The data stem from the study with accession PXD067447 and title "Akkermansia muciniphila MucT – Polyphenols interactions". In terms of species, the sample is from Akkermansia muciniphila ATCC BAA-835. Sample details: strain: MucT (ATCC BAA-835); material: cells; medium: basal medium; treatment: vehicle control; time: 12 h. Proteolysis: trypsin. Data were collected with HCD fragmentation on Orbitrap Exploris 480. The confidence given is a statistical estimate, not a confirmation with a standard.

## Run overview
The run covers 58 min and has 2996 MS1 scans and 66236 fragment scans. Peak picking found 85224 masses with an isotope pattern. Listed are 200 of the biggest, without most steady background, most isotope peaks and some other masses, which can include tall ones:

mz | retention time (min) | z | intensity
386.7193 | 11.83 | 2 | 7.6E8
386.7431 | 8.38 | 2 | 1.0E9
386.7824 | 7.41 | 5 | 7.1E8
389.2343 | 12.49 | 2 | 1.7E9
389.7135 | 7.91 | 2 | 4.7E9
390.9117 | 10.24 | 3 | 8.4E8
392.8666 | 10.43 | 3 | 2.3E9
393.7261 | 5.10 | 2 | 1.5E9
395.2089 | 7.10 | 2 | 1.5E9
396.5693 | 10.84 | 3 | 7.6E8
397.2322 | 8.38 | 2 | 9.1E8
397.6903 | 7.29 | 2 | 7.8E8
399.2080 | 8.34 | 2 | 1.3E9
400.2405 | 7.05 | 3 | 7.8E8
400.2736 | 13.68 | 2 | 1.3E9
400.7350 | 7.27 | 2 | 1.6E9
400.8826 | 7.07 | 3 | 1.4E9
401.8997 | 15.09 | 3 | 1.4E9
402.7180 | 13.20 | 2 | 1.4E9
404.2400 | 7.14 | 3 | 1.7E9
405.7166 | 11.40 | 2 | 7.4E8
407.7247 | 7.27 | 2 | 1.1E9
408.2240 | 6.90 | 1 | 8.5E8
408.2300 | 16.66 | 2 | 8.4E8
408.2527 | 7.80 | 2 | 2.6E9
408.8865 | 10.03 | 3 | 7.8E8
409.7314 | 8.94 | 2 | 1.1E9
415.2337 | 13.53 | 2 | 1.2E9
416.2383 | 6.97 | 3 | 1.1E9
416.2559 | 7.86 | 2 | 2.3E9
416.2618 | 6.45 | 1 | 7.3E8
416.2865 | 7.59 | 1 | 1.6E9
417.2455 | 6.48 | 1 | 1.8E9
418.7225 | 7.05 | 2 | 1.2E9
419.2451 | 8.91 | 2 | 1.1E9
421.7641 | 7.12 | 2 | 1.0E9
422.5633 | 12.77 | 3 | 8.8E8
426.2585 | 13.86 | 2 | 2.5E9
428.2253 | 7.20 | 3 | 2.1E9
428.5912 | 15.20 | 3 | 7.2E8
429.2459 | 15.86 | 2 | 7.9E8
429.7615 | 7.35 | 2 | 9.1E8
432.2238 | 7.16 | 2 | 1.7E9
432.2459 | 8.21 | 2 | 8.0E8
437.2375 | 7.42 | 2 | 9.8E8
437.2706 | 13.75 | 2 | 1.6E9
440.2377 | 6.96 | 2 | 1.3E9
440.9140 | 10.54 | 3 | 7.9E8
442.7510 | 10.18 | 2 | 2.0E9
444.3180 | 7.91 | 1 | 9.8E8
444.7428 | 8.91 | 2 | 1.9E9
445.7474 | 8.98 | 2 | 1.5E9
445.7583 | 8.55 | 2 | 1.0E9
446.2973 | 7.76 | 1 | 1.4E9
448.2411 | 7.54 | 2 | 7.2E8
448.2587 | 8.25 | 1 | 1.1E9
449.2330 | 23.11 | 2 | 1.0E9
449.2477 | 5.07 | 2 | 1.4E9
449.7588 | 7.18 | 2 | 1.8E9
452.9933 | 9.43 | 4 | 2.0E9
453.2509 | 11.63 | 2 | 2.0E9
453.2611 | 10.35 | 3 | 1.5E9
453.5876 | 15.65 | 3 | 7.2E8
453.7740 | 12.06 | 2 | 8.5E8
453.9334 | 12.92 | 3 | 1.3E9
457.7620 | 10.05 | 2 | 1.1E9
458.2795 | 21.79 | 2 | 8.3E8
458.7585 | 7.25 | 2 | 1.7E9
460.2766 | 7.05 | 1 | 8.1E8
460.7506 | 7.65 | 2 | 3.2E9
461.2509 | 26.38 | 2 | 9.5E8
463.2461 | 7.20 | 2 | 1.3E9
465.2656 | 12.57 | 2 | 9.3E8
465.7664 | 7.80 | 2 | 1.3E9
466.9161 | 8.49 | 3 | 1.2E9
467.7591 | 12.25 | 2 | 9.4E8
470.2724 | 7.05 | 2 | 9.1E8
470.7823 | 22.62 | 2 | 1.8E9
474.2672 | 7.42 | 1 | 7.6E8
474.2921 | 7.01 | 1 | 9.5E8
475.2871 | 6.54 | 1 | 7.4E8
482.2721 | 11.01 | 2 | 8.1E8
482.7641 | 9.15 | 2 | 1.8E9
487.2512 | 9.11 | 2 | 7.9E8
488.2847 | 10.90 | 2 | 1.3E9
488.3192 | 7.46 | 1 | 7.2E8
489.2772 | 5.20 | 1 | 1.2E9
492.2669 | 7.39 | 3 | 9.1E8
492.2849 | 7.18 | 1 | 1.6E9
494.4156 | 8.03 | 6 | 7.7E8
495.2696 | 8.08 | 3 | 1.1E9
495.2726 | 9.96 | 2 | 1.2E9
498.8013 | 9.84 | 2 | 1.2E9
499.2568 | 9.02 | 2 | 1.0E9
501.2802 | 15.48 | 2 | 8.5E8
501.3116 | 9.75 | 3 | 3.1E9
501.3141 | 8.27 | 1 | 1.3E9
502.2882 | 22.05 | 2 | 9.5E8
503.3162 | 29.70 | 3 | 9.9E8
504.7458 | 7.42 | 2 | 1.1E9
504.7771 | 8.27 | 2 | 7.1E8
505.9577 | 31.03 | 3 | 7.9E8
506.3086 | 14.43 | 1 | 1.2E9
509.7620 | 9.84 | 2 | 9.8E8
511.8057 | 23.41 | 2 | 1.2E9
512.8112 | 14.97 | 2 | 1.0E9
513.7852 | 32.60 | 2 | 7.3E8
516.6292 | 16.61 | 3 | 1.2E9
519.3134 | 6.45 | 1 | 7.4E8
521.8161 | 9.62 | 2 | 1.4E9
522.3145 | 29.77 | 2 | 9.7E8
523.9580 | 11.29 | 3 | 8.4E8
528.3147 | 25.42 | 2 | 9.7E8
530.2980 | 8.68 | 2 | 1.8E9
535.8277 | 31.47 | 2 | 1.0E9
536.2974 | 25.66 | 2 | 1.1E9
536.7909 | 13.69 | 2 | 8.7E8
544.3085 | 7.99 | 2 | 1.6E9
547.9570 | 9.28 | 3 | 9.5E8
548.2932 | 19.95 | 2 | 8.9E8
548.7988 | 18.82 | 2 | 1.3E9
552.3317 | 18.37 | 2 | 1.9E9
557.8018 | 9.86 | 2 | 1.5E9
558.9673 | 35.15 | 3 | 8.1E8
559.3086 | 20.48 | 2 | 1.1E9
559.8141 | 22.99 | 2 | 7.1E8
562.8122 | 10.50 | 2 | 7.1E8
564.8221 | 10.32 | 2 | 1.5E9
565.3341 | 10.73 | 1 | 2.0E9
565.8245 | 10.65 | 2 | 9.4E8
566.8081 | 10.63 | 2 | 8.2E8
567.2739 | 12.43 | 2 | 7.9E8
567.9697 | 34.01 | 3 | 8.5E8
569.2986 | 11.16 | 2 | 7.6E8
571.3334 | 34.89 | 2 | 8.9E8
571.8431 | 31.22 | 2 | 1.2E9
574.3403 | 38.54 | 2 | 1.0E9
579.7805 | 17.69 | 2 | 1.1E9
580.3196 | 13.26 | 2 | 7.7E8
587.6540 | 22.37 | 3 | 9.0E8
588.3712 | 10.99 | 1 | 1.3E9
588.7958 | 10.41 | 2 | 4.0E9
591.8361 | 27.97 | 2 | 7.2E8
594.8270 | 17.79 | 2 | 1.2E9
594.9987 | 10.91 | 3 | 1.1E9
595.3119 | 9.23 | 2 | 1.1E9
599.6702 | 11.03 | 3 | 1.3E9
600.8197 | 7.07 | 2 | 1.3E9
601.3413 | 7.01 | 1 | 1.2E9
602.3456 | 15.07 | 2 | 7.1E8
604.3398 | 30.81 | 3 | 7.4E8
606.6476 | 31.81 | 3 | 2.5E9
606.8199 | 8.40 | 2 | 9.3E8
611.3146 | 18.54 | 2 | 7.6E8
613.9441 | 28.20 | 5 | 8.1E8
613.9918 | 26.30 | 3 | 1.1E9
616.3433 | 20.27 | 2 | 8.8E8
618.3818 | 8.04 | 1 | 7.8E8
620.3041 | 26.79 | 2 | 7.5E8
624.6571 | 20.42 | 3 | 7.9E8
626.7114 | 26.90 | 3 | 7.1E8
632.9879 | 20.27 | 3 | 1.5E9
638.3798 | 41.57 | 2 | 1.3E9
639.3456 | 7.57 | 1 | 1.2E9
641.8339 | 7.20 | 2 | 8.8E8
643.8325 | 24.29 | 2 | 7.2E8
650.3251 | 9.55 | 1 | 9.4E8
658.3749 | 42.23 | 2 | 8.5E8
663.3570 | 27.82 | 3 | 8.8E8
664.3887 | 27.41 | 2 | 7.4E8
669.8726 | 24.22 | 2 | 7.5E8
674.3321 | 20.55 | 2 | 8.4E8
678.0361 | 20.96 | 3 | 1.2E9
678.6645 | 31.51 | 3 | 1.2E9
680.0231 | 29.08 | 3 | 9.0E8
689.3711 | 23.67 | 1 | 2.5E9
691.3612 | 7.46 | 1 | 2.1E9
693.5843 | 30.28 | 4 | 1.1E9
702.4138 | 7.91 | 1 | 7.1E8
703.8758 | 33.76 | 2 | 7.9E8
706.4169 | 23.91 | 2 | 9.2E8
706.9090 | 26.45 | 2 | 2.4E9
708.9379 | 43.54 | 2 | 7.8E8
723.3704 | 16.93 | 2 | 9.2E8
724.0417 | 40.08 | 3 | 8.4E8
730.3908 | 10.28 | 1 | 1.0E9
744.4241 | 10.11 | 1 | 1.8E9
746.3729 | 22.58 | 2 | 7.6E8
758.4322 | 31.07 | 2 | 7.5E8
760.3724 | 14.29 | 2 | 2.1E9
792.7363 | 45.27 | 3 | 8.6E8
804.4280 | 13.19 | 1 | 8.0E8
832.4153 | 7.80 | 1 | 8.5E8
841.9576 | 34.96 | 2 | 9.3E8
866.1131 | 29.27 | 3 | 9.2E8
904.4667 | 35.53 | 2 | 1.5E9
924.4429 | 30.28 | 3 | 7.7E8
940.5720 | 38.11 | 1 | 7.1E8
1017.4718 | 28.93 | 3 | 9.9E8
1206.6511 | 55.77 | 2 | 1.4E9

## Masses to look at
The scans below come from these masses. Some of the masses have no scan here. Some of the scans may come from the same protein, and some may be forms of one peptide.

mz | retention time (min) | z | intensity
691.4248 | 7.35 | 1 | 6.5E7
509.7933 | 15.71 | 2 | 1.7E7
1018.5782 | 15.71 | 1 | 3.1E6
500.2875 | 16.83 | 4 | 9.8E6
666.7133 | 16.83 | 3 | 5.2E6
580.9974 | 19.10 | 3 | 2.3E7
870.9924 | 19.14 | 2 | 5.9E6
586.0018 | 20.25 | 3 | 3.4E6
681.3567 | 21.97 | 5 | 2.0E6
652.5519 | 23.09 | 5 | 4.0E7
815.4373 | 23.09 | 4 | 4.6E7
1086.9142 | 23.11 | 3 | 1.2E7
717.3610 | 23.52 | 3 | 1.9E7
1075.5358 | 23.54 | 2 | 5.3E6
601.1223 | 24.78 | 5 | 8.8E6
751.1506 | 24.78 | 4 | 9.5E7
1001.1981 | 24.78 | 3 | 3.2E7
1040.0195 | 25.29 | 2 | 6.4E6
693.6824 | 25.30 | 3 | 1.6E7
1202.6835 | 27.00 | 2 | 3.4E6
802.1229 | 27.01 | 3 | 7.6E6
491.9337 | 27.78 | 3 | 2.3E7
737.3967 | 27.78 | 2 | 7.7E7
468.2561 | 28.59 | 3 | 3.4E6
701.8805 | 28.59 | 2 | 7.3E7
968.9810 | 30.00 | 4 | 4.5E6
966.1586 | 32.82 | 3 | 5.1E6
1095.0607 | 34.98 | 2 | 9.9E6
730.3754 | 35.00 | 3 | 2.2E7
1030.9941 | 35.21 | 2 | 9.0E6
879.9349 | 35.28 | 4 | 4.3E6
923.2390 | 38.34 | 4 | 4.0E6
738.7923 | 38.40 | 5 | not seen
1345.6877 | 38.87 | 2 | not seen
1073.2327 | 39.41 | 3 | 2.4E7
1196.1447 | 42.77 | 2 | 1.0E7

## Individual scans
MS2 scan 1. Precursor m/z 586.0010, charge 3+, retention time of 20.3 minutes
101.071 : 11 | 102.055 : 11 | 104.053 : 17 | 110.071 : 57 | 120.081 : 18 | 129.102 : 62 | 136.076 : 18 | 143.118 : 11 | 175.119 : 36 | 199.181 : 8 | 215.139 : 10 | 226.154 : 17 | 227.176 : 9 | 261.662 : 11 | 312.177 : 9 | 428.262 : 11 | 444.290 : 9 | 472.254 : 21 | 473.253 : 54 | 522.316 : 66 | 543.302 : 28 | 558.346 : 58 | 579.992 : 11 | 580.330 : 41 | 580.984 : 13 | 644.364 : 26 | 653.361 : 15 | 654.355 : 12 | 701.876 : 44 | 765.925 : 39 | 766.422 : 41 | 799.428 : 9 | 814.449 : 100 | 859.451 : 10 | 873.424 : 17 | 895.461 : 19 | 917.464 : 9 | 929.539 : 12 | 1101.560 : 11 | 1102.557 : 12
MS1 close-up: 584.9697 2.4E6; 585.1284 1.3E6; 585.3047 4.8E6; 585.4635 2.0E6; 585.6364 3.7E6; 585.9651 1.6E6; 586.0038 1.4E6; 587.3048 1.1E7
Peptide call: KPKDACTIARVEGIVR [very likely]
Source protein: DNA-directed RNA polymerase subunit beta' (rpoC, B2UQY1)
What each peak is:
175.119,y1
444.290,y4
644.364,y12 2+
701.876,y13 2+
765.925,y14 2+
814.449,y15 2+
543.302,y15 3+
226.154,b2
579.992,p-H2O 3+
580.330,p-NH3 3+
102.055,immonium E
766.422,y14 2+ isotope

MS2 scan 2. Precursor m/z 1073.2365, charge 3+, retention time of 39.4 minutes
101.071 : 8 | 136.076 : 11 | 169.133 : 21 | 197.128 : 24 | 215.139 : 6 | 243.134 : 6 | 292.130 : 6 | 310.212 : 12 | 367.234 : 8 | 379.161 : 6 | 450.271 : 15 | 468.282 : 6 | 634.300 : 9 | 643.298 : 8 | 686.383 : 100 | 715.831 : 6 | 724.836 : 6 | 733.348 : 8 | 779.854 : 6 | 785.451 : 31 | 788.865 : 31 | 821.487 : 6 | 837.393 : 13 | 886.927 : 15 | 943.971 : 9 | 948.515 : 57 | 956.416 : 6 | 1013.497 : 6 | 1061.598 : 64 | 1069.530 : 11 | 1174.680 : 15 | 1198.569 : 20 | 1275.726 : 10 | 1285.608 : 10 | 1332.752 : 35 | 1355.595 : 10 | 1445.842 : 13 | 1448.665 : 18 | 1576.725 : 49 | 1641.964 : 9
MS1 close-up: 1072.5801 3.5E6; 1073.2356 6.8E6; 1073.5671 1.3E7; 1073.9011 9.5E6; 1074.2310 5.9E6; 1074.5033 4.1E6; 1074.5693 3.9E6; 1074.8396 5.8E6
Peptide call: IENEQGRELESYQPVIGTILYVPNGGTIK [very likely]
Source protein: DNA-directed RNA polymerase subunit beta' (rpoC, B2UQY1)
What each peak is:
686.383,y7
785.451,y8
948.515,y9
1061.598,y10
1174.680,y11
1275.726,y12
1332.752,y13
1445.842,y14
1641.964,y16
821.487,y16 2+
243.134,b2
1069.530,b9
1198.569,b10
1285.608,b11
643.298,b11 2+
1448.665,b12
724.836,b12 2+
1576.725,b13
788.865,b13 2+
837.393,b14 2+
886.927,b15 2+
634.300,b11-H2O 2+
715.831,b12-H2O 2+
779.854,b13-H2O 2+
1013.497,b18-H2O 2+
215.139,a2
169.133,internal PV-CO
197.128,internal PV
292.130,internal YQ
310.212,internal PVI
367.234,internal PVIG
379.161,internal SYQ
468.282,internal PVIGT
101.071,immonium Q
136.076,immonium Y

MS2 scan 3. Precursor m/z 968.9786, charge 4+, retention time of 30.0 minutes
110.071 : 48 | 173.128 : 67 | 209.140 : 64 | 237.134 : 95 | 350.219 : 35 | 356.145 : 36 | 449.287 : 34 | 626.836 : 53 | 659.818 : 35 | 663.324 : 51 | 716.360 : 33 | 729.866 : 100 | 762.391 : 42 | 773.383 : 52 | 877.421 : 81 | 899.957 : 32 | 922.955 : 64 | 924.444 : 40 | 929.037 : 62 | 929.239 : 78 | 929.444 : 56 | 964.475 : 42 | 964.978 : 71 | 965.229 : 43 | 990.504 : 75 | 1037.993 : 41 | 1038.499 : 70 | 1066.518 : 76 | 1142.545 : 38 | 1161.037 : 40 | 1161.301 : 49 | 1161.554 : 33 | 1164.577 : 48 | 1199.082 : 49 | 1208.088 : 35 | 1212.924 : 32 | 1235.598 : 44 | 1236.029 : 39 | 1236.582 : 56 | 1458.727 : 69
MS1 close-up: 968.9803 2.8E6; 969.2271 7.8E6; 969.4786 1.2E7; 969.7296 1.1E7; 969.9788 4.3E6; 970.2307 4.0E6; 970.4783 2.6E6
Peptide call: HVIVHEDDHVHLGDQLTEGPVSPEEILDVC(+71.04)GKER [long shot]
Source protein: DNA-directed RNA polymerase subunit beta' (rpoC, B2UQY1), if the peptide is right
What each peak is:
663.324,y5
762.391,y6
877.421,y7
990.504,y8
1458.727,y12
729.866,y12 2+
773.383,y13 2+
899.957,y16 2+
964.475,y17 2+
1212.924,y32 3+
237.134,b2
350.219,b3
449.287,b4
659.818,b11 2+
716.360,b12 2+
922.955,b16 2+
1037.993,b18 2+
1066.518,b19 2+
1164.577,b21 2+
1208.088,b22 2+
1199.082,b22-H2O 2+
209.140,a2
356.145,internal PEE
110.071,immonium H
964.978,y17 2+ isotope
1038.499,b18 2+ isotope

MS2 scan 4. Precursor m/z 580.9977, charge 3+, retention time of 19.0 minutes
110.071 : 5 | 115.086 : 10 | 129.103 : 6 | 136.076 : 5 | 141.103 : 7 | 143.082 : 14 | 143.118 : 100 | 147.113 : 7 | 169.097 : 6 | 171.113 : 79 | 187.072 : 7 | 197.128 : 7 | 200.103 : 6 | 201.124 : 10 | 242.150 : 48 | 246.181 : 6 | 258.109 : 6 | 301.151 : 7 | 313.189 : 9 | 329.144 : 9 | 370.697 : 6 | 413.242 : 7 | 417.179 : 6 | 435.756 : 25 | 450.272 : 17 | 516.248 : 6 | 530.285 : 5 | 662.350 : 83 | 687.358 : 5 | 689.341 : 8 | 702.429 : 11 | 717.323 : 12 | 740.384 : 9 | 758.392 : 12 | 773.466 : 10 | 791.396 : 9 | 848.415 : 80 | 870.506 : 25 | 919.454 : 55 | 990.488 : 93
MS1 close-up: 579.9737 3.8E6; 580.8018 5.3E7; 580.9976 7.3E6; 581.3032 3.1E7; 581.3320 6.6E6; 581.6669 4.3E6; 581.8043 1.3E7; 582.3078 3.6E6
Peptide call: EVLAHHAIPAGANLTVK [very likely]
Source protein: DNA-directed RNA polymerase subunit beta' (rpoC, B2UQY1)
What each peak is:
147.113,y1
246.181,y2
870.506,y9
435.756,y9 2+
413.242,b4
687.358,b6
758.392,b7
129.103,y1-H2O
740.384,b7-H2O
370.697,b7-H2O 2+
201.124,a2
110.071,immonium H
Probable co-eluting peptide: AVAAGEPDGFVK, charge 2, m/z 580.80; its peaks: b2 171.113, b3 242.150, b4 313.189, y4 450.272, y6 662.350, y7 791.396, y8 848.415, y9 919.454, y10 990.488

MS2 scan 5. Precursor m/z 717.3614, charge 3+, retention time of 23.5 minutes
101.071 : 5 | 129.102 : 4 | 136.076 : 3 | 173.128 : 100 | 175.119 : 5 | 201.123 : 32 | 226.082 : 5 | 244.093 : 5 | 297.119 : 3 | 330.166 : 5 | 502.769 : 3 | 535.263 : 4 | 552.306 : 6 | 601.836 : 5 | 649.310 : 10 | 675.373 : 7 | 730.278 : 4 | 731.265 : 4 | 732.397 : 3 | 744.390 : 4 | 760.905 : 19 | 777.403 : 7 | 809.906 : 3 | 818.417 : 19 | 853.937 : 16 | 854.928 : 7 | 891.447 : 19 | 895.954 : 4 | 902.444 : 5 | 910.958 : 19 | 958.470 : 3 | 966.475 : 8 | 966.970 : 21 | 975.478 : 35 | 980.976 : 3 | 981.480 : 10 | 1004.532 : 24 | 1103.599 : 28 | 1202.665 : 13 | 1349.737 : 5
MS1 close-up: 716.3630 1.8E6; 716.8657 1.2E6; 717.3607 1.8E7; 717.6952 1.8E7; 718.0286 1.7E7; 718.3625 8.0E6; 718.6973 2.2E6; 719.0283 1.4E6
Peptide call: TVENADGNFVVLNKNC(+71.04)SVR [likely]
Source protein: DNA-directed RNA polymerase subunit beta' (rpoC, B2UQY1), if the peptide is right
What each peak is:
175.119,y1
535.263,y4
649.310,y5
777.403,y6
891.447,y7
1004.532,y8
502.769,y8 2+
1103.599,y9
552.306,y9 2+
1202.665,y10
601.836,y10 2+
1349.737,y11
675.373,y11 2+
732.397,y12 2+
760.905,y13 2+
818.417,y14 2+
853.937,y15 2+
910.958,y16 2+
975.478,y17 2+
201.123,b2
330.166,b3
809.906,y14-NH3 2+
902.444,y16-NH3 2+
966.475,y17-H2O 2+
966.970,y17-NH3 2+
173.128,a2
226.082,internal EN-H2O
244.093,internal EN

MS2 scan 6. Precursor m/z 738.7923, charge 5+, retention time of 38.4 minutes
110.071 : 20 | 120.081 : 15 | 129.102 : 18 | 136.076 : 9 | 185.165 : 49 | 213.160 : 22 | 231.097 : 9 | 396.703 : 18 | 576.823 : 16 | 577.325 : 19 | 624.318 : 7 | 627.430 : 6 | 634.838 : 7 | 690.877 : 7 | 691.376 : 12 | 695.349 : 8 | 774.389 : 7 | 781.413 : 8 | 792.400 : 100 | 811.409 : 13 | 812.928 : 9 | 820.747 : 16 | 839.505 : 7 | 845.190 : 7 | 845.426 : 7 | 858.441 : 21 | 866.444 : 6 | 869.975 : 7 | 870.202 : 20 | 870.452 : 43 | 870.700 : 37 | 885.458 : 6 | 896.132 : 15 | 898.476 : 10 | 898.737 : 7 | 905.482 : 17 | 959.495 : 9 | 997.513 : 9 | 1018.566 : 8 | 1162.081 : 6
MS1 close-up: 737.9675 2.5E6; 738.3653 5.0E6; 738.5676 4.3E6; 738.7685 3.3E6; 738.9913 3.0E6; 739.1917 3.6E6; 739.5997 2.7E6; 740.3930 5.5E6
Peptide call: VLTEASTLGKTDTLEGFKENVIMGHLIPAGTGFSR [toss-up]
Source protein: DNA-directed RNA polymerase subunit beta' (rpoC, B2UQY1), if the peptide is right
What each peak is:
695.349,y7
792.400,y8
396.703,y8 2+
905.482,y9
1018.566,y10
213.160,b2
774.389,y8-H2O
185.165,a2
231.097,internal TE
110.071,immonium H
120.081,immonium F

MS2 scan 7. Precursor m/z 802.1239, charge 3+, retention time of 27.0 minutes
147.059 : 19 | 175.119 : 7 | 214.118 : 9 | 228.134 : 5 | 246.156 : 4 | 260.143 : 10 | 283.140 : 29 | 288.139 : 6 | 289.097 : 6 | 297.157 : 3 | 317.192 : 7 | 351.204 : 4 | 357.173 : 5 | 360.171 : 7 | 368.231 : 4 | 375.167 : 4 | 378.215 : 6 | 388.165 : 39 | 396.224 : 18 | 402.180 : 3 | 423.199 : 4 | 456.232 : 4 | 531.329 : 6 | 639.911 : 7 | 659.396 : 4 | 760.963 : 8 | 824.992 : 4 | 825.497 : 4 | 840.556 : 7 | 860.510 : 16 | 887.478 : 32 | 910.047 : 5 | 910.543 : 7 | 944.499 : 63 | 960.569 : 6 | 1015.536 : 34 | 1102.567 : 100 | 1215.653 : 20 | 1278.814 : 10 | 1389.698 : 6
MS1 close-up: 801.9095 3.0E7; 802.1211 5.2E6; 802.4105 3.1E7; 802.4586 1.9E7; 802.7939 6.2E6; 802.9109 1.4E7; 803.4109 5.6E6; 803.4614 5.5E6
Peptide call: INEQTVAQGGQPAAAKPVLLGITK [very likely]
Source protein: DNA-directed RNA polymerase subunit beta' (rpoC, B2UQY1)
What each peak is:
840.556,y8
1278.814,y13
639.911,y13 2+
760.963,y16 2+
824.992,y17 2+
860.510,y18 2+
910.047,y19 2+
960.569,y20 2+
228.134,b2
357.173,b3
825.497,y17 2+ isotope
910.543,y19 2+ isotope

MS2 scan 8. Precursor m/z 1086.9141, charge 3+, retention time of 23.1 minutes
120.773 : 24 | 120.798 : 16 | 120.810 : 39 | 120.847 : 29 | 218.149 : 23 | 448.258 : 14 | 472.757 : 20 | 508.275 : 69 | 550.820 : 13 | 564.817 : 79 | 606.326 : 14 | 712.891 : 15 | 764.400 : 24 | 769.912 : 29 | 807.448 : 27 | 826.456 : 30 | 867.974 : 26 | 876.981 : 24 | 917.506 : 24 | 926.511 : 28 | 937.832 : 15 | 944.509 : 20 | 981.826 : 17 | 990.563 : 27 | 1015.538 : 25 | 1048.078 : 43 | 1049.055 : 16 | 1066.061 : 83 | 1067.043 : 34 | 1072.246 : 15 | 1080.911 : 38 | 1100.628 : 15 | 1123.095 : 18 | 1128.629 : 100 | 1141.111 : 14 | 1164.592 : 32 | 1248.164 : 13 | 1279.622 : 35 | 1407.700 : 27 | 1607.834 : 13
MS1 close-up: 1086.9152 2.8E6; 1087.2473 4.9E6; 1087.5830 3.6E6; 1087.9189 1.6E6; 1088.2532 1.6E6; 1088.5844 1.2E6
Peptide call: TREVLAHHAIPAGANLTVKDGETISAGTMVAK [near certain]
Source protein: DNA-directed RNA polymerase subunit beta' (rpoC, B2UQY1)
What each peak is:
218.149,y2
448.258,y4
606.326,y6
764.400,y8
1164.592,y12
1279.622,y13
1407.700,y14
1607.834,y16
1066.061,y22 2+
807.448,b7
944.509,b8
472.757,b8 2+
1015.538,b9
508.275,b9 2+
1128.629,b10
564.817,b10 2+
712.891,b14 2+
769.912,b15 2+
826.456,b16 2+
876.981,b17 2+
926.511,b18 2+
990.563,b19 2+
1048.078,b20 2+
1141.111,b22 2+
1248.164,b24 2+
867.974,b17-H2O 2+
917.506,b18-H2O 2+
1100.628,a10
1080.911,p-H2O 3+

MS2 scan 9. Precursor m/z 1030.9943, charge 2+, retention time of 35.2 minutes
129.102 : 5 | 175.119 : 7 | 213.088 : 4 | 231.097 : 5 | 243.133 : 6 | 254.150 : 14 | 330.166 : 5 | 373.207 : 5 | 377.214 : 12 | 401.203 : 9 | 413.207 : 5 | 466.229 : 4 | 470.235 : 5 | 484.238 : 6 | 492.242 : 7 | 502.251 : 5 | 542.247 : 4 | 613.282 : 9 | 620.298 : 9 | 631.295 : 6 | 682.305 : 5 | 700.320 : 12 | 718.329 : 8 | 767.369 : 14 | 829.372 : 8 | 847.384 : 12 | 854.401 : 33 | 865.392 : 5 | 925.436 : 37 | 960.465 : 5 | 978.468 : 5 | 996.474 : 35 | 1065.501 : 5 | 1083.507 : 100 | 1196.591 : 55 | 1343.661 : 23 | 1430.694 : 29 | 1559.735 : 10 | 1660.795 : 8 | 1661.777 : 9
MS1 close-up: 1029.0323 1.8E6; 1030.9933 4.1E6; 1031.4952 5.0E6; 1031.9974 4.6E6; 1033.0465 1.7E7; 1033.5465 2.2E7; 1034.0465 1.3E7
Peptide call: ASLETESFISAASFQDTTR [near certain]
Source protein: DNA-directed RNA polymerase subunit beta' (rpoC, B2UQY1)
What each peak is:
175.119,y1
377.214,y3
492.242,y4
620.298,y5
767.369,y6
854.401,y7
925.436,y8
996.474,y9
1083.507,y10
1196.591,y11
1343.661,y12
1430.694,y13
1559.735,y14
1660.795,y15
401.203,b4
502.251,b5
631.295,b6
718.329,b7
865.392,b8
1065.501,b10
254.150,b3-H2O
484.238,b5-H2O
613.282,b6-H2O
700.320,b7-H2O
847.384,b8-H2O
960.465,b9-H2O
373.207,a4
213.088,internal ET-H2O
231.097,internal ET
243.133,internal LE
330.166,internal SLE

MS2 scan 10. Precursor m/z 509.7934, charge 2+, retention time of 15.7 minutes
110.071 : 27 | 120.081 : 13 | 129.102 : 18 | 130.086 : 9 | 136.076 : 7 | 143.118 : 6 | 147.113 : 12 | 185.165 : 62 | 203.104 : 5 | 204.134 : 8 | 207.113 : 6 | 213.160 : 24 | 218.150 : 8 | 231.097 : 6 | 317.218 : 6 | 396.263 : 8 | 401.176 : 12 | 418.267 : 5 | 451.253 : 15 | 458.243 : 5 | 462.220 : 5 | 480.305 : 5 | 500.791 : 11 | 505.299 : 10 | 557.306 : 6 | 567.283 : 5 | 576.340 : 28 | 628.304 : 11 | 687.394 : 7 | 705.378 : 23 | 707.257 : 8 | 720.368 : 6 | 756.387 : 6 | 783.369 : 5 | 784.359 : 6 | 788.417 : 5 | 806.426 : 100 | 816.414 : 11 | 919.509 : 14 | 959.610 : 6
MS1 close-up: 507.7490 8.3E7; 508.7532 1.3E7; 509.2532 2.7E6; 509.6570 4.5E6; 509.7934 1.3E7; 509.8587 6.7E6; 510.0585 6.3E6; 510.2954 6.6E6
Peptide call: VLTEASTLGK [near certain]
Source protein: DNA-directed RNA polymerase subunit beta' (rpoC, B2UQY1)
What each peak is:
147.113,y1
204.134,y2
317.218,y3
418.267,y4
505.299,y5
576.340,y6
705.378,y7
806.426,y8
919.509,y9
213.160,b2
129.102,y1-H2O
130.086,y1-NH3
788.417,y8-H2O
451.253,y9-H2O 2+
185.165,a2
500.791,p-H2O 2+
203.104,internal TE-CO
231.097,internal TE

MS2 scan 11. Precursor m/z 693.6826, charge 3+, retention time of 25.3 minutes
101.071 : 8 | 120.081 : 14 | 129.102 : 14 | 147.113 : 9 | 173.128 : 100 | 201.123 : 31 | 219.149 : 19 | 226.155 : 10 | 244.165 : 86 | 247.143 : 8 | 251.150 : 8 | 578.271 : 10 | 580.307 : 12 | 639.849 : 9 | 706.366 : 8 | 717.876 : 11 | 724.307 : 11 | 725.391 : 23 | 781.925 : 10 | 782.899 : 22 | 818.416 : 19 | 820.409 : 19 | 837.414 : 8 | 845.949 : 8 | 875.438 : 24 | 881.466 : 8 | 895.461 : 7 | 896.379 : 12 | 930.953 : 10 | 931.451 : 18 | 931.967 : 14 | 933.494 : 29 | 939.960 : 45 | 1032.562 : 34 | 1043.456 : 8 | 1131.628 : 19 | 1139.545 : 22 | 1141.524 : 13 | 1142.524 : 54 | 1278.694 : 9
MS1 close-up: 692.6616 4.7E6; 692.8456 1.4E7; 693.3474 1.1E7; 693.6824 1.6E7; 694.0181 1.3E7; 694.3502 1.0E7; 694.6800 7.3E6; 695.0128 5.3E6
Peptide call: TVENADGNFVVLNKNCSVR [near certain]
Source protein: DNA-directed RNA polymerase subunit beta' (rpoC, B2UQY1)
What each peak is:
578.271,y5
706.366,y6
820.409,y7
933.494,y8
1032.562,y9
1131.628,y10
1278.694,y11
639.849,y11 2+
725.391,y13 2+
782.899,y14 2+
818.416,y15 2+
875.438,y16 2+
939.960,y17 2+
201.123,b2
930.953,y17-H2O 2+
931.451,y17-NH3 2+
173.128,a2
219.149,internal FV-CO
247.143,internal FV
120.081,immonium F

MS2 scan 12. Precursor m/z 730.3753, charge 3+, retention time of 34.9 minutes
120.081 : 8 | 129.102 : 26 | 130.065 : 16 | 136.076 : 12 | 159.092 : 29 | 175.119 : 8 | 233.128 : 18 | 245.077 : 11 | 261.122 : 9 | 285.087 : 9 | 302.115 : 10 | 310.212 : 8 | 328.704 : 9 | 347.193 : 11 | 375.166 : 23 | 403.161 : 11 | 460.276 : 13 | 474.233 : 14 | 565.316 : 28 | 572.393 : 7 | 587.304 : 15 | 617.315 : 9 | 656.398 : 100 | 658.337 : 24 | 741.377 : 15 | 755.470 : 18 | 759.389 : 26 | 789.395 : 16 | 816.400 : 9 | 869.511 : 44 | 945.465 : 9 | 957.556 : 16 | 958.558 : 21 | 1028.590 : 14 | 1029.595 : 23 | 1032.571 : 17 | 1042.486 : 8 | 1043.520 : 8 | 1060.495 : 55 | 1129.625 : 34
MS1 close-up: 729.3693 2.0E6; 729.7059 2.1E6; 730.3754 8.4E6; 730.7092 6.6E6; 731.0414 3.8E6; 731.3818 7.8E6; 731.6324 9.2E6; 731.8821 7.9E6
Peptide call: KDETLATWDPYNVPVIAEK [near certain]
Source protein: DNA-directed RNA polymerase subunit beta' (rpoC, B2UQY1)
What each peak is:
347.193,y3
460.276,y4
656.398,y6
328.704,y6 2+
755.470,y7
869.511,y8
1032.571,y9
1129.625,y10
565.316,y10 2+
587.304,b5
658.337,b6
759.389,b7
945.465,b8
1060.495,b9
129.102,y1-H2O
741.377,b7-H2O
1042.486,b9-H2O
233.128,internal PY-CO
245.077,internal DE
261.122,internal PY
302.115,internal WD
310.212,internal PVI
375.166,internal PYN
403.161,internal TWD
474.233,internal PYNV
136.076,immonium Y
159.092,immonium W

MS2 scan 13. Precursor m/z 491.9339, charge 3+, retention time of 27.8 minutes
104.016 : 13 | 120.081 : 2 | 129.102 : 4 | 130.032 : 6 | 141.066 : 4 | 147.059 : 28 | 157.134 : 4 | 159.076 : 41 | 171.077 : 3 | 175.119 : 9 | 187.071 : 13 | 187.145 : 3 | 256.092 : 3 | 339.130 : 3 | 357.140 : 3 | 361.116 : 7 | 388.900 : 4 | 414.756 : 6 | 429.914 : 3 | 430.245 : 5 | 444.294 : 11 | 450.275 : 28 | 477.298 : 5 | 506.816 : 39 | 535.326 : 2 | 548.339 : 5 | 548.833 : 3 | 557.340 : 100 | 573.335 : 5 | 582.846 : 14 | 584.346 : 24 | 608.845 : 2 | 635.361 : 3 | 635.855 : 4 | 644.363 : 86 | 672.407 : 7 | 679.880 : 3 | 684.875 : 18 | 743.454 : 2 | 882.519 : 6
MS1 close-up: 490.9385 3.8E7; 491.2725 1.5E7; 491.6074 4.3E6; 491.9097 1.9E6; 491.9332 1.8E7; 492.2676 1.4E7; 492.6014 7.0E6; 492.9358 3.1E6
Peptide call: DAC(+71.04)TIARVEGIVR [very likely]
Source protein: DNA-directed RNA polymerase subunit beta' (rpoC, B2UQY1)
What each peak is:
175.119,y1
444.294,y4
573.335,y5
672.407,y6
414.756,y7 2+
450.275,y8 2+
506.816,y9 2+
557.340,y10 2+
644.363,y11 2+
429.914,y11 3+
679.880,y12 2+
187.071,b2
361.116,b3
882.519,y8-NH3
548.339,y10-H2O 2+
548.833,y10-NH3 2+
635.361,y11-H2O 2+
635.855,y11-NH3 2+
159.076,a2

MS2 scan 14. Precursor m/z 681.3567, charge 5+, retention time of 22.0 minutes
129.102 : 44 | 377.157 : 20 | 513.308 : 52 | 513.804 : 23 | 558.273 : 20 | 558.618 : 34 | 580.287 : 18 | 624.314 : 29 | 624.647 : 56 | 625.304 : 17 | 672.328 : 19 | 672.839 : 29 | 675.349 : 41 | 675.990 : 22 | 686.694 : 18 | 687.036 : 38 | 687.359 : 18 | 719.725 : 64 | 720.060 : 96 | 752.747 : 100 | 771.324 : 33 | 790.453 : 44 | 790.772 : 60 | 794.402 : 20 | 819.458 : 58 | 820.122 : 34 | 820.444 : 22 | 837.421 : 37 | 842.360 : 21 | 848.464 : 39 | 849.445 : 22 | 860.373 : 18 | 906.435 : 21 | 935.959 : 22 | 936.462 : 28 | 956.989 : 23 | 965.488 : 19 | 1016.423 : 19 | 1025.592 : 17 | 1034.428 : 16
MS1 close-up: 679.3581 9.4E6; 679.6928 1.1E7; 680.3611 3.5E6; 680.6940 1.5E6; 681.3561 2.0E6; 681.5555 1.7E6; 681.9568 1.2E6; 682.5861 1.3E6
Peptide call: ETDRETGASSLVVMEHKQELHPQVVIRDAK [very likely]
Source protein: DNA-directed RNA polymerase subunit beta' (rpoC, B2UQY1)
What each peak is:
1025.592,y9
513.308,y9 2+
686.694,y17 3+
719.725,y18 3+
752.747,y19 3+
790.453,y20 3+
819.458,y21 3+
848.464,y22 3+
860.373,b8
1034.428,b10
935.959,b17 2+
624.314,b17 3+
129.102,y1-H2O
771.324,b7-H2O
842.360,b8-H2O
1016.423,b10-H2O
624.647,b17 3+ isotope
720.060,y18 3+ isotope
936.462,b17 2+ isotope

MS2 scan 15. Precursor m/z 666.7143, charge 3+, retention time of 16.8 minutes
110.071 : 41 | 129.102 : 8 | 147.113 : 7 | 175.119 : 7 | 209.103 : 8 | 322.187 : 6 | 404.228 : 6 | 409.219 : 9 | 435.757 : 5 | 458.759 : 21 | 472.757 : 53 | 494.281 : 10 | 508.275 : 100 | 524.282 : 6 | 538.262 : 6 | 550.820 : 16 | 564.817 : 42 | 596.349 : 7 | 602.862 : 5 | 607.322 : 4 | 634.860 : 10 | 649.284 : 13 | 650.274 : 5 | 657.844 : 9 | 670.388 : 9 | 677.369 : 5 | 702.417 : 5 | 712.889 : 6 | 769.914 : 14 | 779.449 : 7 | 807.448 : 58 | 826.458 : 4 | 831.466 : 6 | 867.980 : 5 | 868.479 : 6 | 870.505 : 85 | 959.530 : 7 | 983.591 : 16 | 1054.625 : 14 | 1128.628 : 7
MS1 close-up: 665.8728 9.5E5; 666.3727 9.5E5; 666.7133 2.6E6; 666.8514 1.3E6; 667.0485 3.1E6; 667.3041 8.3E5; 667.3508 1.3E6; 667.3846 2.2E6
Compared with scan 4, the neutral mass is about 257.15 Da heavier. Shared peaks include scan 4's y1, y9 and y9 2+. Shifted by that mass: that scan's b4 to 670.388 (b6 here).
Peptide call: TREVLAHHAIPAGANLTVK [near certain]
Source protein: DNA-directed RNA polymerase subunit beta' (rpoC, B2UQY1)
What each peak is:
147.113,y1
702.417,y7
870.505,y9
435.757,y9 2+
983.591,y10
1054.625,y11
596.349,y12 2+
670.388,b6
807.448,b7
404.228,b7 2+
472.757,b8 2+
508.275,b9 2+
1128.628,b10
564.817,b10 2+
677.369,b13 2+
712.889,b14 2+
769.914,b15 2+
826.458,b16 2+
129.102,y1-H2O
867.980,b17-H2O 2+
779.449,a7
209.103,internal AH
322.187,internal LAH
524.282,internal PAGANL
110.071,immonium H
868.479,b17-H2O 2+ isotope

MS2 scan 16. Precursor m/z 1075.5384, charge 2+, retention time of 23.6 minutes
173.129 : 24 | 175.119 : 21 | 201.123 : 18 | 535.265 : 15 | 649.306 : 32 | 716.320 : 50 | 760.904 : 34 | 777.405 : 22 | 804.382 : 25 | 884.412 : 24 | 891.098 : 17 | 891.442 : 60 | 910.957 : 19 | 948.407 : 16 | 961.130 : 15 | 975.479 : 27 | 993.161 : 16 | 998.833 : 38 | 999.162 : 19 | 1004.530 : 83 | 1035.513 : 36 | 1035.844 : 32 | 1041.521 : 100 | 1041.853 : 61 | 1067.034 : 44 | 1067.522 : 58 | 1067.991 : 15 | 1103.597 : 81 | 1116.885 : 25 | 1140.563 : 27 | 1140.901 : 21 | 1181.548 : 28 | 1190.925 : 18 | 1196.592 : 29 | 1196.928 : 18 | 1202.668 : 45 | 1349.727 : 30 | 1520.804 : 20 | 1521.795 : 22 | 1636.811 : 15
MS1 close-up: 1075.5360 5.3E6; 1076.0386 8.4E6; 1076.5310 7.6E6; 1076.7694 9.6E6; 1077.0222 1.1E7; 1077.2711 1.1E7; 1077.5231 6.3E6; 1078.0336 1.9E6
Against scan 11, the neutral mass is about 71.04 Da heavier. Recurring here: that scan's b2. Moved by the same mass: that scan's y5 to 649.306, y6 to 777.405, y7 to 891.442, y8 to 1004.530, y9 to 1103.597.
Peptide call: TVENADGNFVVLNKNC(+71.04)SVR [likely]
Source protein: DNA-directed RNA polymerase subunit beta' (rpoC, B2UQY1), if the peptide is right
What each peak is:
175.119,y1
535.265,y4
649.306,y5
777.405,y6
891.442,y7
1004.530,y8
1103.597,y9
1202.668,y10
1349.727,y11
1520.804,y13
760.904,y13 2+
910.957,y16 2+
975.479,y17 2+
201.123,b2
948.407,b9
173.129,a2
1521.795,y13 isotope

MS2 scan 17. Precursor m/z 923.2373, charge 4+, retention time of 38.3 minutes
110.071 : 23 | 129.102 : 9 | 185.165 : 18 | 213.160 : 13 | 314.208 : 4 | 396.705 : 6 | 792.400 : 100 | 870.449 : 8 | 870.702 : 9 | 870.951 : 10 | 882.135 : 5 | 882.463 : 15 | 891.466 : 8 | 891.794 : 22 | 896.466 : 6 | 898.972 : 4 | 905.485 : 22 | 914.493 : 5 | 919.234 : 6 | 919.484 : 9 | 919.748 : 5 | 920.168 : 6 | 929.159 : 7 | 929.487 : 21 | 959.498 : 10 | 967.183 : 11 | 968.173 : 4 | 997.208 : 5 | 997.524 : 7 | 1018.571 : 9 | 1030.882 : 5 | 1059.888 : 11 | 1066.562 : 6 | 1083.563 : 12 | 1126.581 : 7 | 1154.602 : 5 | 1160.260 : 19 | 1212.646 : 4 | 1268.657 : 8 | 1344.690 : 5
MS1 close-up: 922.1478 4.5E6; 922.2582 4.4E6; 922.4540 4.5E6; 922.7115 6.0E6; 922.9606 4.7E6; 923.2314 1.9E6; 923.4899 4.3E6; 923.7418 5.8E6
Peptide call: VLTEASTLGKTDTLEGFKENVIMGHLIPAGTGFSR [toss-up]
Source protein: DNA-directed RNA polymerase subunit beta' (rpoC, B2UQY1), if the peptide is right
What each peak is:
792.400,y8
396.705,y8 2+
905.485,y9
1018.571,y10
1212.646,y12
213.160,b2
314.208,b3
882.463,b17 2+
891.466,b25 3+
929.159,b26 3+
185.165,a2
110.071,immonium H
891.794,b25 3+ isotope
929.487,b26 3+ isotope

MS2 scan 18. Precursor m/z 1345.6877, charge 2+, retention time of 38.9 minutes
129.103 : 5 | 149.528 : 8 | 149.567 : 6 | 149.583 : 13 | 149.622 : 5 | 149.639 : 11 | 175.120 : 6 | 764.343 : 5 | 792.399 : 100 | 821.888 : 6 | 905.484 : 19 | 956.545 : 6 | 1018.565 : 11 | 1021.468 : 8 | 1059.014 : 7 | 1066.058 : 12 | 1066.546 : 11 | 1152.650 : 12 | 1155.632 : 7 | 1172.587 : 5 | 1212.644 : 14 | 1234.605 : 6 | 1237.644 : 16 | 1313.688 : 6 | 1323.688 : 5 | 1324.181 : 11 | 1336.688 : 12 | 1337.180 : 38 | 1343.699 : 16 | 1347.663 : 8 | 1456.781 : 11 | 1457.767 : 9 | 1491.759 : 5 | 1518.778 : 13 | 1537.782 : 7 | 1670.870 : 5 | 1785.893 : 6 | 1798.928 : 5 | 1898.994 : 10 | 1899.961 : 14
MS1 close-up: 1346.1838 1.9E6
Peptide call: TDTLEGFKENVIMGHLIPAGTGFSR [near certain]
Source protein: DNA-directed RNA polymerase subunit beta' (rpoC, B2UQY1)
What each peak is:
175.120,y1
792.399,y8
905.484,y9
1018.565,y10
1155.632,y11
1212.644,y12
1343.699,y13
1456.781,y14
1798.928,y17
1066.058,y20 2+
1237.644,y23 2+
764.343,b7
1021.468,b9
1234.605,b11
1347.663,b12
1785.893,b16
1898.994,b17
1336.688,p-H2O 2+
1337.180,p-NH3 2+

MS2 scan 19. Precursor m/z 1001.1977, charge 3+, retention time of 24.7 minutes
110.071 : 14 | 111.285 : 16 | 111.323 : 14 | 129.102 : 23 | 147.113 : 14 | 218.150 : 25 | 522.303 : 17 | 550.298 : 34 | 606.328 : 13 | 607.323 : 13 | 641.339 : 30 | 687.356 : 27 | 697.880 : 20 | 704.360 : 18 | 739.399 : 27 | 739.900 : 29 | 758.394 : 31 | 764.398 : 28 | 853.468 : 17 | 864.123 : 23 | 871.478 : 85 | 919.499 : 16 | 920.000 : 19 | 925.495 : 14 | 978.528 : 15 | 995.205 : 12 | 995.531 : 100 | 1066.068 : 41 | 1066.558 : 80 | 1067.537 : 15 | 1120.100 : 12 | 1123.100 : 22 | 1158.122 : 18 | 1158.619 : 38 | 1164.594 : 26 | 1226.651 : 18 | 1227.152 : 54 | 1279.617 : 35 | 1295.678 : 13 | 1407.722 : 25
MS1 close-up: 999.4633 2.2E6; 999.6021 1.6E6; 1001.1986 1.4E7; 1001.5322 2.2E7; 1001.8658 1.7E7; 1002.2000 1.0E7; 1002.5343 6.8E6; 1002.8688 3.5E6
Against scan 8, this peptide measures about 257.15 Da lighter. Recurring here: that scan's y2, y6, y8, y12, y13 and y14. Shifted by that mass, divided by the ion's charge: scan 8's b7 to 550.298 (b5 here), b8 to 687.356 (b6 here), b9 to 758.394 (b7 here), b10 to 871.478 (b8 here), b15 2+ to 641.339 (b13 2+ here).
Peptide call: EVLAHHAIPAGANLTVKDGETISAGTMVAK [near certain]
Source protein: DNA-directed RNA polymerase subunit beta' (rpoC, B2UQY1)
What each peak is:
147.113,y1
218.150,y2
606.328,y6
764.398,y8
978.528,y10
1164.594,y12
1279.617,y13
1407.722,y14
704.360,y14 2+
1158.122,y24 2+
1226.651,y25 2+
550.298,b5
687.356,b6
758.394,b7
871.478,b8
641.339,b13 2+
697.880,b14 2+
919.499,b18 2+
1227.152,b25 2+
129.102,y1-H2O
853.468,b8-H2O
739.399,b15-H2O 2+
522.303,a5
995.531,p-NH3 3+
110.071,immonium H
739.900,b15-H2O 2+ isotope
920.000,b18 2+ isotope
1158.619,y24 2+ isotope

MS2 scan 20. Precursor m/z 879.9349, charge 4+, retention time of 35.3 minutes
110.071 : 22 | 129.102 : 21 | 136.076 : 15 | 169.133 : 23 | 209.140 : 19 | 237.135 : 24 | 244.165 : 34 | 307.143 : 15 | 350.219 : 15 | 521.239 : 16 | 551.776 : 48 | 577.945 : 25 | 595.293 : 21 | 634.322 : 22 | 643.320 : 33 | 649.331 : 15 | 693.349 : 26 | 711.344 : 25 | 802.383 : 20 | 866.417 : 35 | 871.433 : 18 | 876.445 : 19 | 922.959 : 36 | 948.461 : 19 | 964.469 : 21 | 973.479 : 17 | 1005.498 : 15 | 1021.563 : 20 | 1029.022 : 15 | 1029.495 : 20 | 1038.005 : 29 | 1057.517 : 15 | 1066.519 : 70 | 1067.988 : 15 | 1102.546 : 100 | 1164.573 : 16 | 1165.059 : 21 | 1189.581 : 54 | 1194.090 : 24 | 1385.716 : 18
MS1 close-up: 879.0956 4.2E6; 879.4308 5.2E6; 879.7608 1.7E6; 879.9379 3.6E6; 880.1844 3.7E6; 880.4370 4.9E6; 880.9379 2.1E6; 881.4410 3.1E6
Peptide call: HVIVHEDDHVHLGDQLTEGPVSPEEILDVCGK [very likely]
Source protein: DNA-directed RNA polymerase subunit beta' (rpoC, B2UQY1)
What each peak is:
307.143,y3
521.239,y5
634.322,y6
876.445,y8
1005.498,y9
1102.546,y10
551.776,y10 2+
1189.581,y11
595.293,y11 2+
1385.716,y13
693.349,y13 2+
237.135,b2
350.219,b3
802.383,b14 2+
866.417,b15 2+
577.945,b15 3+
922.959,b16 2+
973.479,b17 2+
649.331,b17 3+
1038.005,b18 2+
1066.519,b19 2+
711.344,b19 3+
1164.573,b21 2+
129.102,y1-H2O
964.469,b17-H2O 2+
1029.495,b18-NH3 2+
1057.517,b19-H2O 2+
209.140,a2
110.071,immonium H

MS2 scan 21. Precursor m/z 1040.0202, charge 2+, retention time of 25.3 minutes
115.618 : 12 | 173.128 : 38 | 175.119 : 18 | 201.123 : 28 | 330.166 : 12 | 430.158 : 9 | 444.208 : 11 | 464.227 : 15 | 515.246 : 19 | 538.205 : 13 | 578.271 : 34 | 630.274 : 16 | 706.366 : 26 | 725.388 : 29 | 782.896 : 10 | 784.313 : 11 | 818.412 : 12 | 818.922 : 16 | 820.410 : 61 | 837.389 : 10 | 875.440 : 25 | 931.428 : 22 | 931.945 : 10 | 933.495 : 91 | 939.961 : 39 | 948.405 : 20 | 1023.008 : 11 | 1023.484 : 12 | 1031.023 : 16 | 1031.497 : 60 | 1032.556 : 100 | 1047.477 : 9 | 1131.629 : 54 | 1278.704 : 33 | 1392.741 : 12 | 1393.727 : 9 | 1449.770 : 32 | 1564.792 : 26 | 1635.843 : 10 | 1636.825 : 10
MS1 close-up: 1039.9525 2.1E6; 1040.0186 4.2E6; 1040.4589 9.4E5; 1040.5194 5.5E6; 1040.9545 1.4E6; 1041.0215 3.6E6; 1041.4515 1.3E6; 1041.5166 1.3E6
Same neutral mass as scan 11, in a different charge state and at about the same time. Recurring here: scan 11's y9, y10, y11, y13 2+, y14 2+, y15 2+, y16 2+ and y17 2+.
Peptide call: TVENADGNFVVLNKNCSVR [near certain]
Source protein: DNA-directed RNA polymerase subunit beta' (rpoC, B2UQY1)
What each peak is:
175.119,y1
464.227,y4
578.271,y5
706.366,y6
820.410,y7
933.495,y8
1032.556,y9
1131.629,y10
1278.704,y11
1392.741,y12
1449.770,y13
725.388,y13 2+
1564.792,y14
782.896,y14 2+
818.412,y15 2+
875.440,y16 2+
939.961,y17 2+
201.123,b2
330.166,b3
444.208,b4
515.246,b5
630.274,b6
948.405,b9
1047.477,b10
784.313,b8-NH3
173.128,a2
1031.497,p-NH3 2+
430.158,internal ENAD

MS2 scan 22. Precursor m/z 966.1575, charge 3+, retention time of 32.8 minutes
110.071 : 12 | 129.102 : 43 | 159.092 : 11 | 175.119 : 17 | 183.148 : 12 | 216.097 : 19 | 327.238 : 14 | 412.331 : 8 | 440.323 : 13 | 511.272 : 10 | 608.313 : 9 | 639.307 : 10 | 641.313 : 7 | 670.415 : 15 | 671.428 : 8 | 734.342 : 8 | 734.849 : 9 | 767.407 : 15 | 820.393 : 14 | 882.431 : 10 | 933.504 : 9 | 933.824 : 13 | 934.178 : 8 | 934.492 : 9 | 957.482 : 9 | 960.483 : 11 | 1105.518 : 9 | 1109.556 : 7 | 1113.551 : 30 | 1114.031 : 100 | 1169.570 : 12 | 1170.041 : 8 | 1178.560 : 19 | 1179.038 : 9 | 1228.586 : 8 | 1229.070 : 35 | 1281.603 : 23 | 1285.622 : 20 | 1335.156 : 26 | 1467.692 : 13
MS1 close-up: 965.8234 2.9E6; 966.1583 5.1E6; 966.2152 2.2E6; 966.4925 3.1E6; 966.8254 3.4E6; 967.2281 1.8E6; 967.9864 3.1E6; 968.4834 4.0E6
Peptide call: KVVITEPGN(+0.98)TEFLWGDQVDKTTFDR [likely]
Source protein: DNA-directed RNA polymerase subunit beta' (rpoC, B2UQY1), if the peptide is right
What each peak is:
175.119,y1
639.307,y5
767.407,y6
882.431,y7
1109.556,y9
1281.603,y11
641.313,y11 2+
1467.692,y12
734.342,y12 2+
1114.031,y19 2+
1178.560,y20 2+
1229.070,y21 2+
1285.622,y22 2+
1335.156,y23 2+
327.238,b3
440.323,b4
670.415,b6
1105.518,y19-NH3 2+
1170.041,y20-NH3 2+
412.331,a4
960.483,p-NH3 3+
159.092,immonium W
734.849,y12 2+ isotope

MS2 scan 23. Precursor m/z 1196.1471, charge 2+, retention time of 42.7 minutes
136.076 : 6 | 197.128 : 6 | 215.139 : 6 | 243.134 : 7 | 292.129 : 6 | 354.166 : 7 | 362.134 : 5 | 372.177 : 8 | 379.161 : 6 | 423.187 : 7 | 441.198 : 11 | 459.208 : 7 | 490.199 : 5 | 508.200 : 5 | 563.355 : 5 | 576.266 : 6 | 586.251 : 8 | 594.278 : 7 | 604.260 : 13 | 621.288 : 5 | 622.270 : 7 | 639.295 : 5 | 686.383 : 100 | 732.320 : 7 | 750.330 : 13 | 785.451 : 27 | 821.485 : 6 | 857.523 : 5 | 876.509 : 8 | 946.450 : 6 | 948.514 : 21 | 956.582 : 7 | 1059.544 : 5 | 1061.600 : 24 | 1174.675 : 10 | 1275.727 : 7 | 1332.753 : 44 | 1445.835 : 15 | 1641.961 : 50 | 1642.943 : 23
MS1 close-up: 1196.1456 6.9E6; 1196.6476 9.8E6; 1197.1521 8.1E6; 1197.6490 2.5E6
Relative to scan 2, this peptide measures about 826.41 Da lighter. The peaks in common include scan 2's y9, y10, y11, y12, y13, y14, y16 and y16 2+. Moved by the same mass: that scan's b11 to 459.208 (b4 here), b12 to 622.270 (b5 here), b13 to 750.330 (b6 here).
Peptide call: ELESYQPVIGTILYVPNGGTIK [near certain]
Source protein: DNA-directed RNA polymerase subunit beta' (rpoC, B2UQY1)
What each peak is:
686.383,y7
785.451,y8
948.514,y9
1061.600,y10
1174.675,y11
1275.727,y12
1332.753,y13
1445.835,y14
1641.961,y16
821.485,y16 2+
243.134,b2
372.177,b3
459.208,b4
622.270,b5
750.330,b6
946.450,b8
1059.544,b9
876.509,y17-H2O 2+
354.166,b3-H2O
441.198,b4-H2O
604.260,b5-H2O
732.320,b6-H2O
215.139,a2
594.278,a5
197.128,internal PV
292.129,internal YQ
379.161,internal SYQ
508.200,internal ESYQ
136.076,immonium Y

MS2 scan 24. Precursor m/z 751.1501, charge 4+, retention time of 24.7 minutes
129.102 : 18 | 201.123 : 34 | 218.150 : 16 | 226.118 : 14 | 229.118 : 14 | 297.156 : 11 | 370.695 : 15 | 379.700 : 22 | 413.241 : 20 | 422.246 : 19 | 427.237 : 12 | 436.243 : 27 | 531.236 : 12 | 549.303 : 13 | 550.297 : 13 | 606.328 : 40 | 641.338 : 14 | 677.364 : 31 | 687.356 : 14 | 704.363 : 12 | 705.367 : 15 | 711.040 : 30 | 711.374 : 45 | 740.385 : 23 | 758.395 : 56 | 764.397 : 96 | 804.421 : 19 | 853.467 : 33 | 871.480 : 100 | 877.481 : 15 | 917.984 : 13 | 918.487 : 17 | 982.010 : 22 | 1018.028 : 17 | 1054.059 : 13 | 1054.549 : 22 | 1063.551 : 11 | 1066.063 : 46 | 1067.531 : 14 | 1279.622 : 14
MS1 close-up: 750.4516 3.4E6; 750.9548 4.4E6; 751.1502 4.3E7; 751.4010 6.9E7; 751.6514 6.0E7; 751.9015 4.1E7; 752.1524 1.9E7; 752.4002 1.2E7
The same neutral mass as scan 19, at another charge and at about the same time. Shared peaks include that scan's b7, b8, b13 2+, y2, y6, y8, y13 and y14 2+.
Peptide call: EVLAHHAIPAGANLTVKDGETISAGTMVAK [near certain]
Source protein: DNA-directed RNA polymerase subunit beta' (rpoC, B2UQY1)
What each peak is:
218.150,y2
549.303,y5
606.328,y6
677.364,y7
764.397,y8
877.481,y9
1279.622,y13
704.363,y14 2+
804.421,y16 2+
917.984,y18 2+
982.010,y20 2+
1066.063,y22 2+
711.040,y22 3+
229.118,b2
413.241,b4
550.297,b5
687.356,b6
758.395,b7
379.700,b7 2+
871.480,b8
436.243,b8 2+
641.338,b13 2+
129.102,y1-H2O
740.385,b7-H2O
370.695,b7-H2O 2+
853.467,b8-H2O
427.237,b8-H2O 2+
1054.059,b21-H2O 2+
1054.549,b21-NH3 2+
201.123,a2
226.118,internal PAG
297.156,internal PAGA
711.374,y22 3+ isotope
918.487,y18 2+ isotope

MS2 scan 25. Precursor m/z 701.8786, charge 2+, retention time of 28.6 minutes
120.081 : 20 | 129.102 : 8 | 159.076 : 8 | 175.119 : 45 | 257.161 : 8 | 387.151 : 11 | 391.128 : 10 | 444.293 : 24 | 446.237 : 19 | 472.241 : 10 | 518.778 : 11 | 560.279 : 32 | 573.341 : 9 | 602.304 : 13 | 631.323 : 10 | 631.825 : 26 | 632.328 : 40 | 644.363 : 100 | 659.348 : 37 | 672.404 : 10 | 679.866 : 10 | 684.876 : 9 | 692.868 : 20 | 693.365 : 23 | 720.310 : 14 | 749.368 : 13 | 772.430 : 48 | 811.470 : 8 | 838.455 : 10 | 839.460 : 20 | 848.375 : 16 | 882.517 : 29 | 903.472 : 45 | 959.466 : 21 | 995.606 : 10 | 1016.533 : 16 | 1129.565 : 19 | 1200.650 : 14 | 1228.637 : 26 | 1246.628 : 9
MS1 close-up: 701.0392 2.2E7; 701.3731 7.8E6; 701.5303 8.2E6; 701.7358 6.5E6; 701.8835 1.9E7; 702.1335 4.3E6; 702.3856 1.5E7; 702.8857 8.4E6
Compared with scan 13, the neutral mass is about 71.04 Da lighter. The peaks in common include scan 13's y1, y4, y5 and y6. Moved by the same mass, divided by the ion's charge: that scan's y12 2+ to 644.363.
Peptide call: DACTIARVEGIVR [near certain]
Source protein: DNA-directed RNA polymerase subunit beta' (rpoC, B2UQY1)
What each peak is:
175.119,y1
444.293,y4
573.341,y5
672.404,y6
644.363,y12 2+
391.128,b4
959.466,b9
1129.565,b11
1228.637,b12
257.161,y2-NH3
882.517,y8-NH3
995.606,y9-NH3
159.076,a2
692.868,p-H2O 2+
693.365,p-NH3 2+

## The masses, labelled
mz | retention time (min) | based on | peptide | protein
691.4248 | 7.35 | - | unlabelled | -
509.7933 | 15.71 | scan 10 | VLTEASTLGK | rpoC
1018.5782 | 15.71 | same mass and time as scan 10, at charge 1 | VLTEASTLGK | rpoC
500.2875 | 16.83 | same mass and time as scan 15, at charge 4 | TREVLAHHAIPAGANLTVK | rpoC
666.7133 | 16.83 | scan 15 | TREVLAHHAIPAGANLTVK | rpoC
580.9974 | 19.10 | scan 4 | EVLAHHAIPAGANLTVK | rpoC
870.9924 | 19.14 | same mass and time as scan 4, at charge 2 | EVLAHHAIPAGANLTVK | rpoC
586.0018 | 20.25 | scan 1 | KPKDACTIARVEGIVR | rpoC
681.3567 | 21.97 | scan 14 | ETDRETGASSLVVMEHKQELHPQVVIRDAK | rpoC
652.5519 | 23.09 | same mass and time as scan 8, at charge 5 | TREVLAHHAIPAGANLTVKDGETISAGTMVAK | rpoC
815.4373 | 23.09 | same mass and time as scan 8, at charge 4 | TREVLAHHAIPAGANLTVKDGETISAGTMVAK | rpoC
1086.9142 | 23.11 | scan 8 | TREVLAHHAIPAGANLTVKDGETISAGTMVAK | rpoC
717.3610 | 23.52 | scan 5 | TVENADGNFVVLNKNC(+71.04)SVR (uncertain) | rpoC, if the peptide is right
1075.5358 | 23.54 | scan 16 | TVENADGNFVVLNKNC(+71.04)SVR (uncertain) | rpoC, if the peptide is right
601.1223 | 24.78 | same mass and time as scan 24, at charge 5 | EVLAHHAIPAGANLTVKDGETISAGTMVAK | rpoC
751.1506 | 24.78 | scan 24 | EVLAHHAIPAGANLTVKDGETISAGTMVAK | rpoC
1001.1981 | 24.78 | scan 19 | EVLAHHAIPAGANLTVKDGETISAGTMVAK | rpoC
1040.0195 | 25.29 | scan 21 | TVENADGNFVVLNKNCSVR | rpoC
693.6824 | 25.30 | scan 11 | TVENADGNFVVLNKNCSVR | rpoC
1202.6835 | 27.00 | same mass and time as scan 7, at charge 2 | INEQTVAQGGQPAAAKPVLLGITK | rpoC
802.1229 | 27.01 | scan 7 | INEQTVAQGGQPAAAKPVLLGITK | rpoC
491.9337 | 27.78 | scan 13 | DAC(+71.04)TIARVEGIVR | rpoC
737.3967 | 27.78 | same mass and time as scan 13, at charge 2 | DAC(+71.04)TIARVEGIVR | rpoC
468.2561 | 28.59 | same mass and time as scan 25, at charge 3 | DACTIARVEGIVR | rpoC
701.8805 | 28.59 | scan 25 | DACTIARVEGIVR | rpoC
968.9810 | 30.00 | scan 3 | HVIVHEDDHVHLGDQLTEGPVSPEEILDVC(+71.04)GKER (only a guess) | rpoC, if the peptide is right
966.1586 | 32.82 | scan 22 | KVVITEPGN(+0.98)TEFLWGDQVDKTTFDR (uncertain) | rpoC, if the peptide is right
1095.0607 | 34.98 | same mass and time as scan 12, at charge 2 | KDETLATWDPYNVPVIAEK | rpoC
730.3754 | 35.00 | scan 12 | KDETLATWDPYNVPVIAEK | rpoC
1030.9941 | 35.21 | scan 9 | ASLETESFISAASFQDTTR | rpoC
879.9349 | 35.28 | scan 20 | HVIVHEDDHVHLGDQLTEGPVSPEEILDVCGK | rpoC
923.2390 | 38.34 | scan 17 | VLTEASTLGKTDTLEGFKENVIMGHLIPAGTGFSR (uncertain) | rpoC, if the peptide is right
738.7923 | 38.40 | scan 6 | VLTEASTLGKTDTLEGFKENVIMGHLIPAGTGFSR (uncertain) | rpoC, if the peptide is right
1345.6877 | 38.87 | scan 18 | TDTLEGFKENVIMGHLIPAGTGFSR | rpoC
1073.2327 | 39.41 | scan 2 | IENEQGRELESYQPVIGTILYVPNGGTIK | rpoC
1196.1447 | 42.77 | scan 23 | ELESYQPVIGTILYVPNGGTIK | rpoC

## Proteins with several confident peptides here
- Scans 1, 2, 4, 7, 8, 9, 10, 11, 12, 13, 14, 15, 18, 19, 20, 21, 23, 24 and 25: 16 peptides of DNA-directed RNA polymerase subunit beta' (rpoC, B2UQY1). These scans cover residues 968-1034, 1052-1113, 1139-1154, 1186-1217 and 1279-1356 of its 1398 residues. Scans 3, 5, 6, 16, 17 and 22 may belong here too.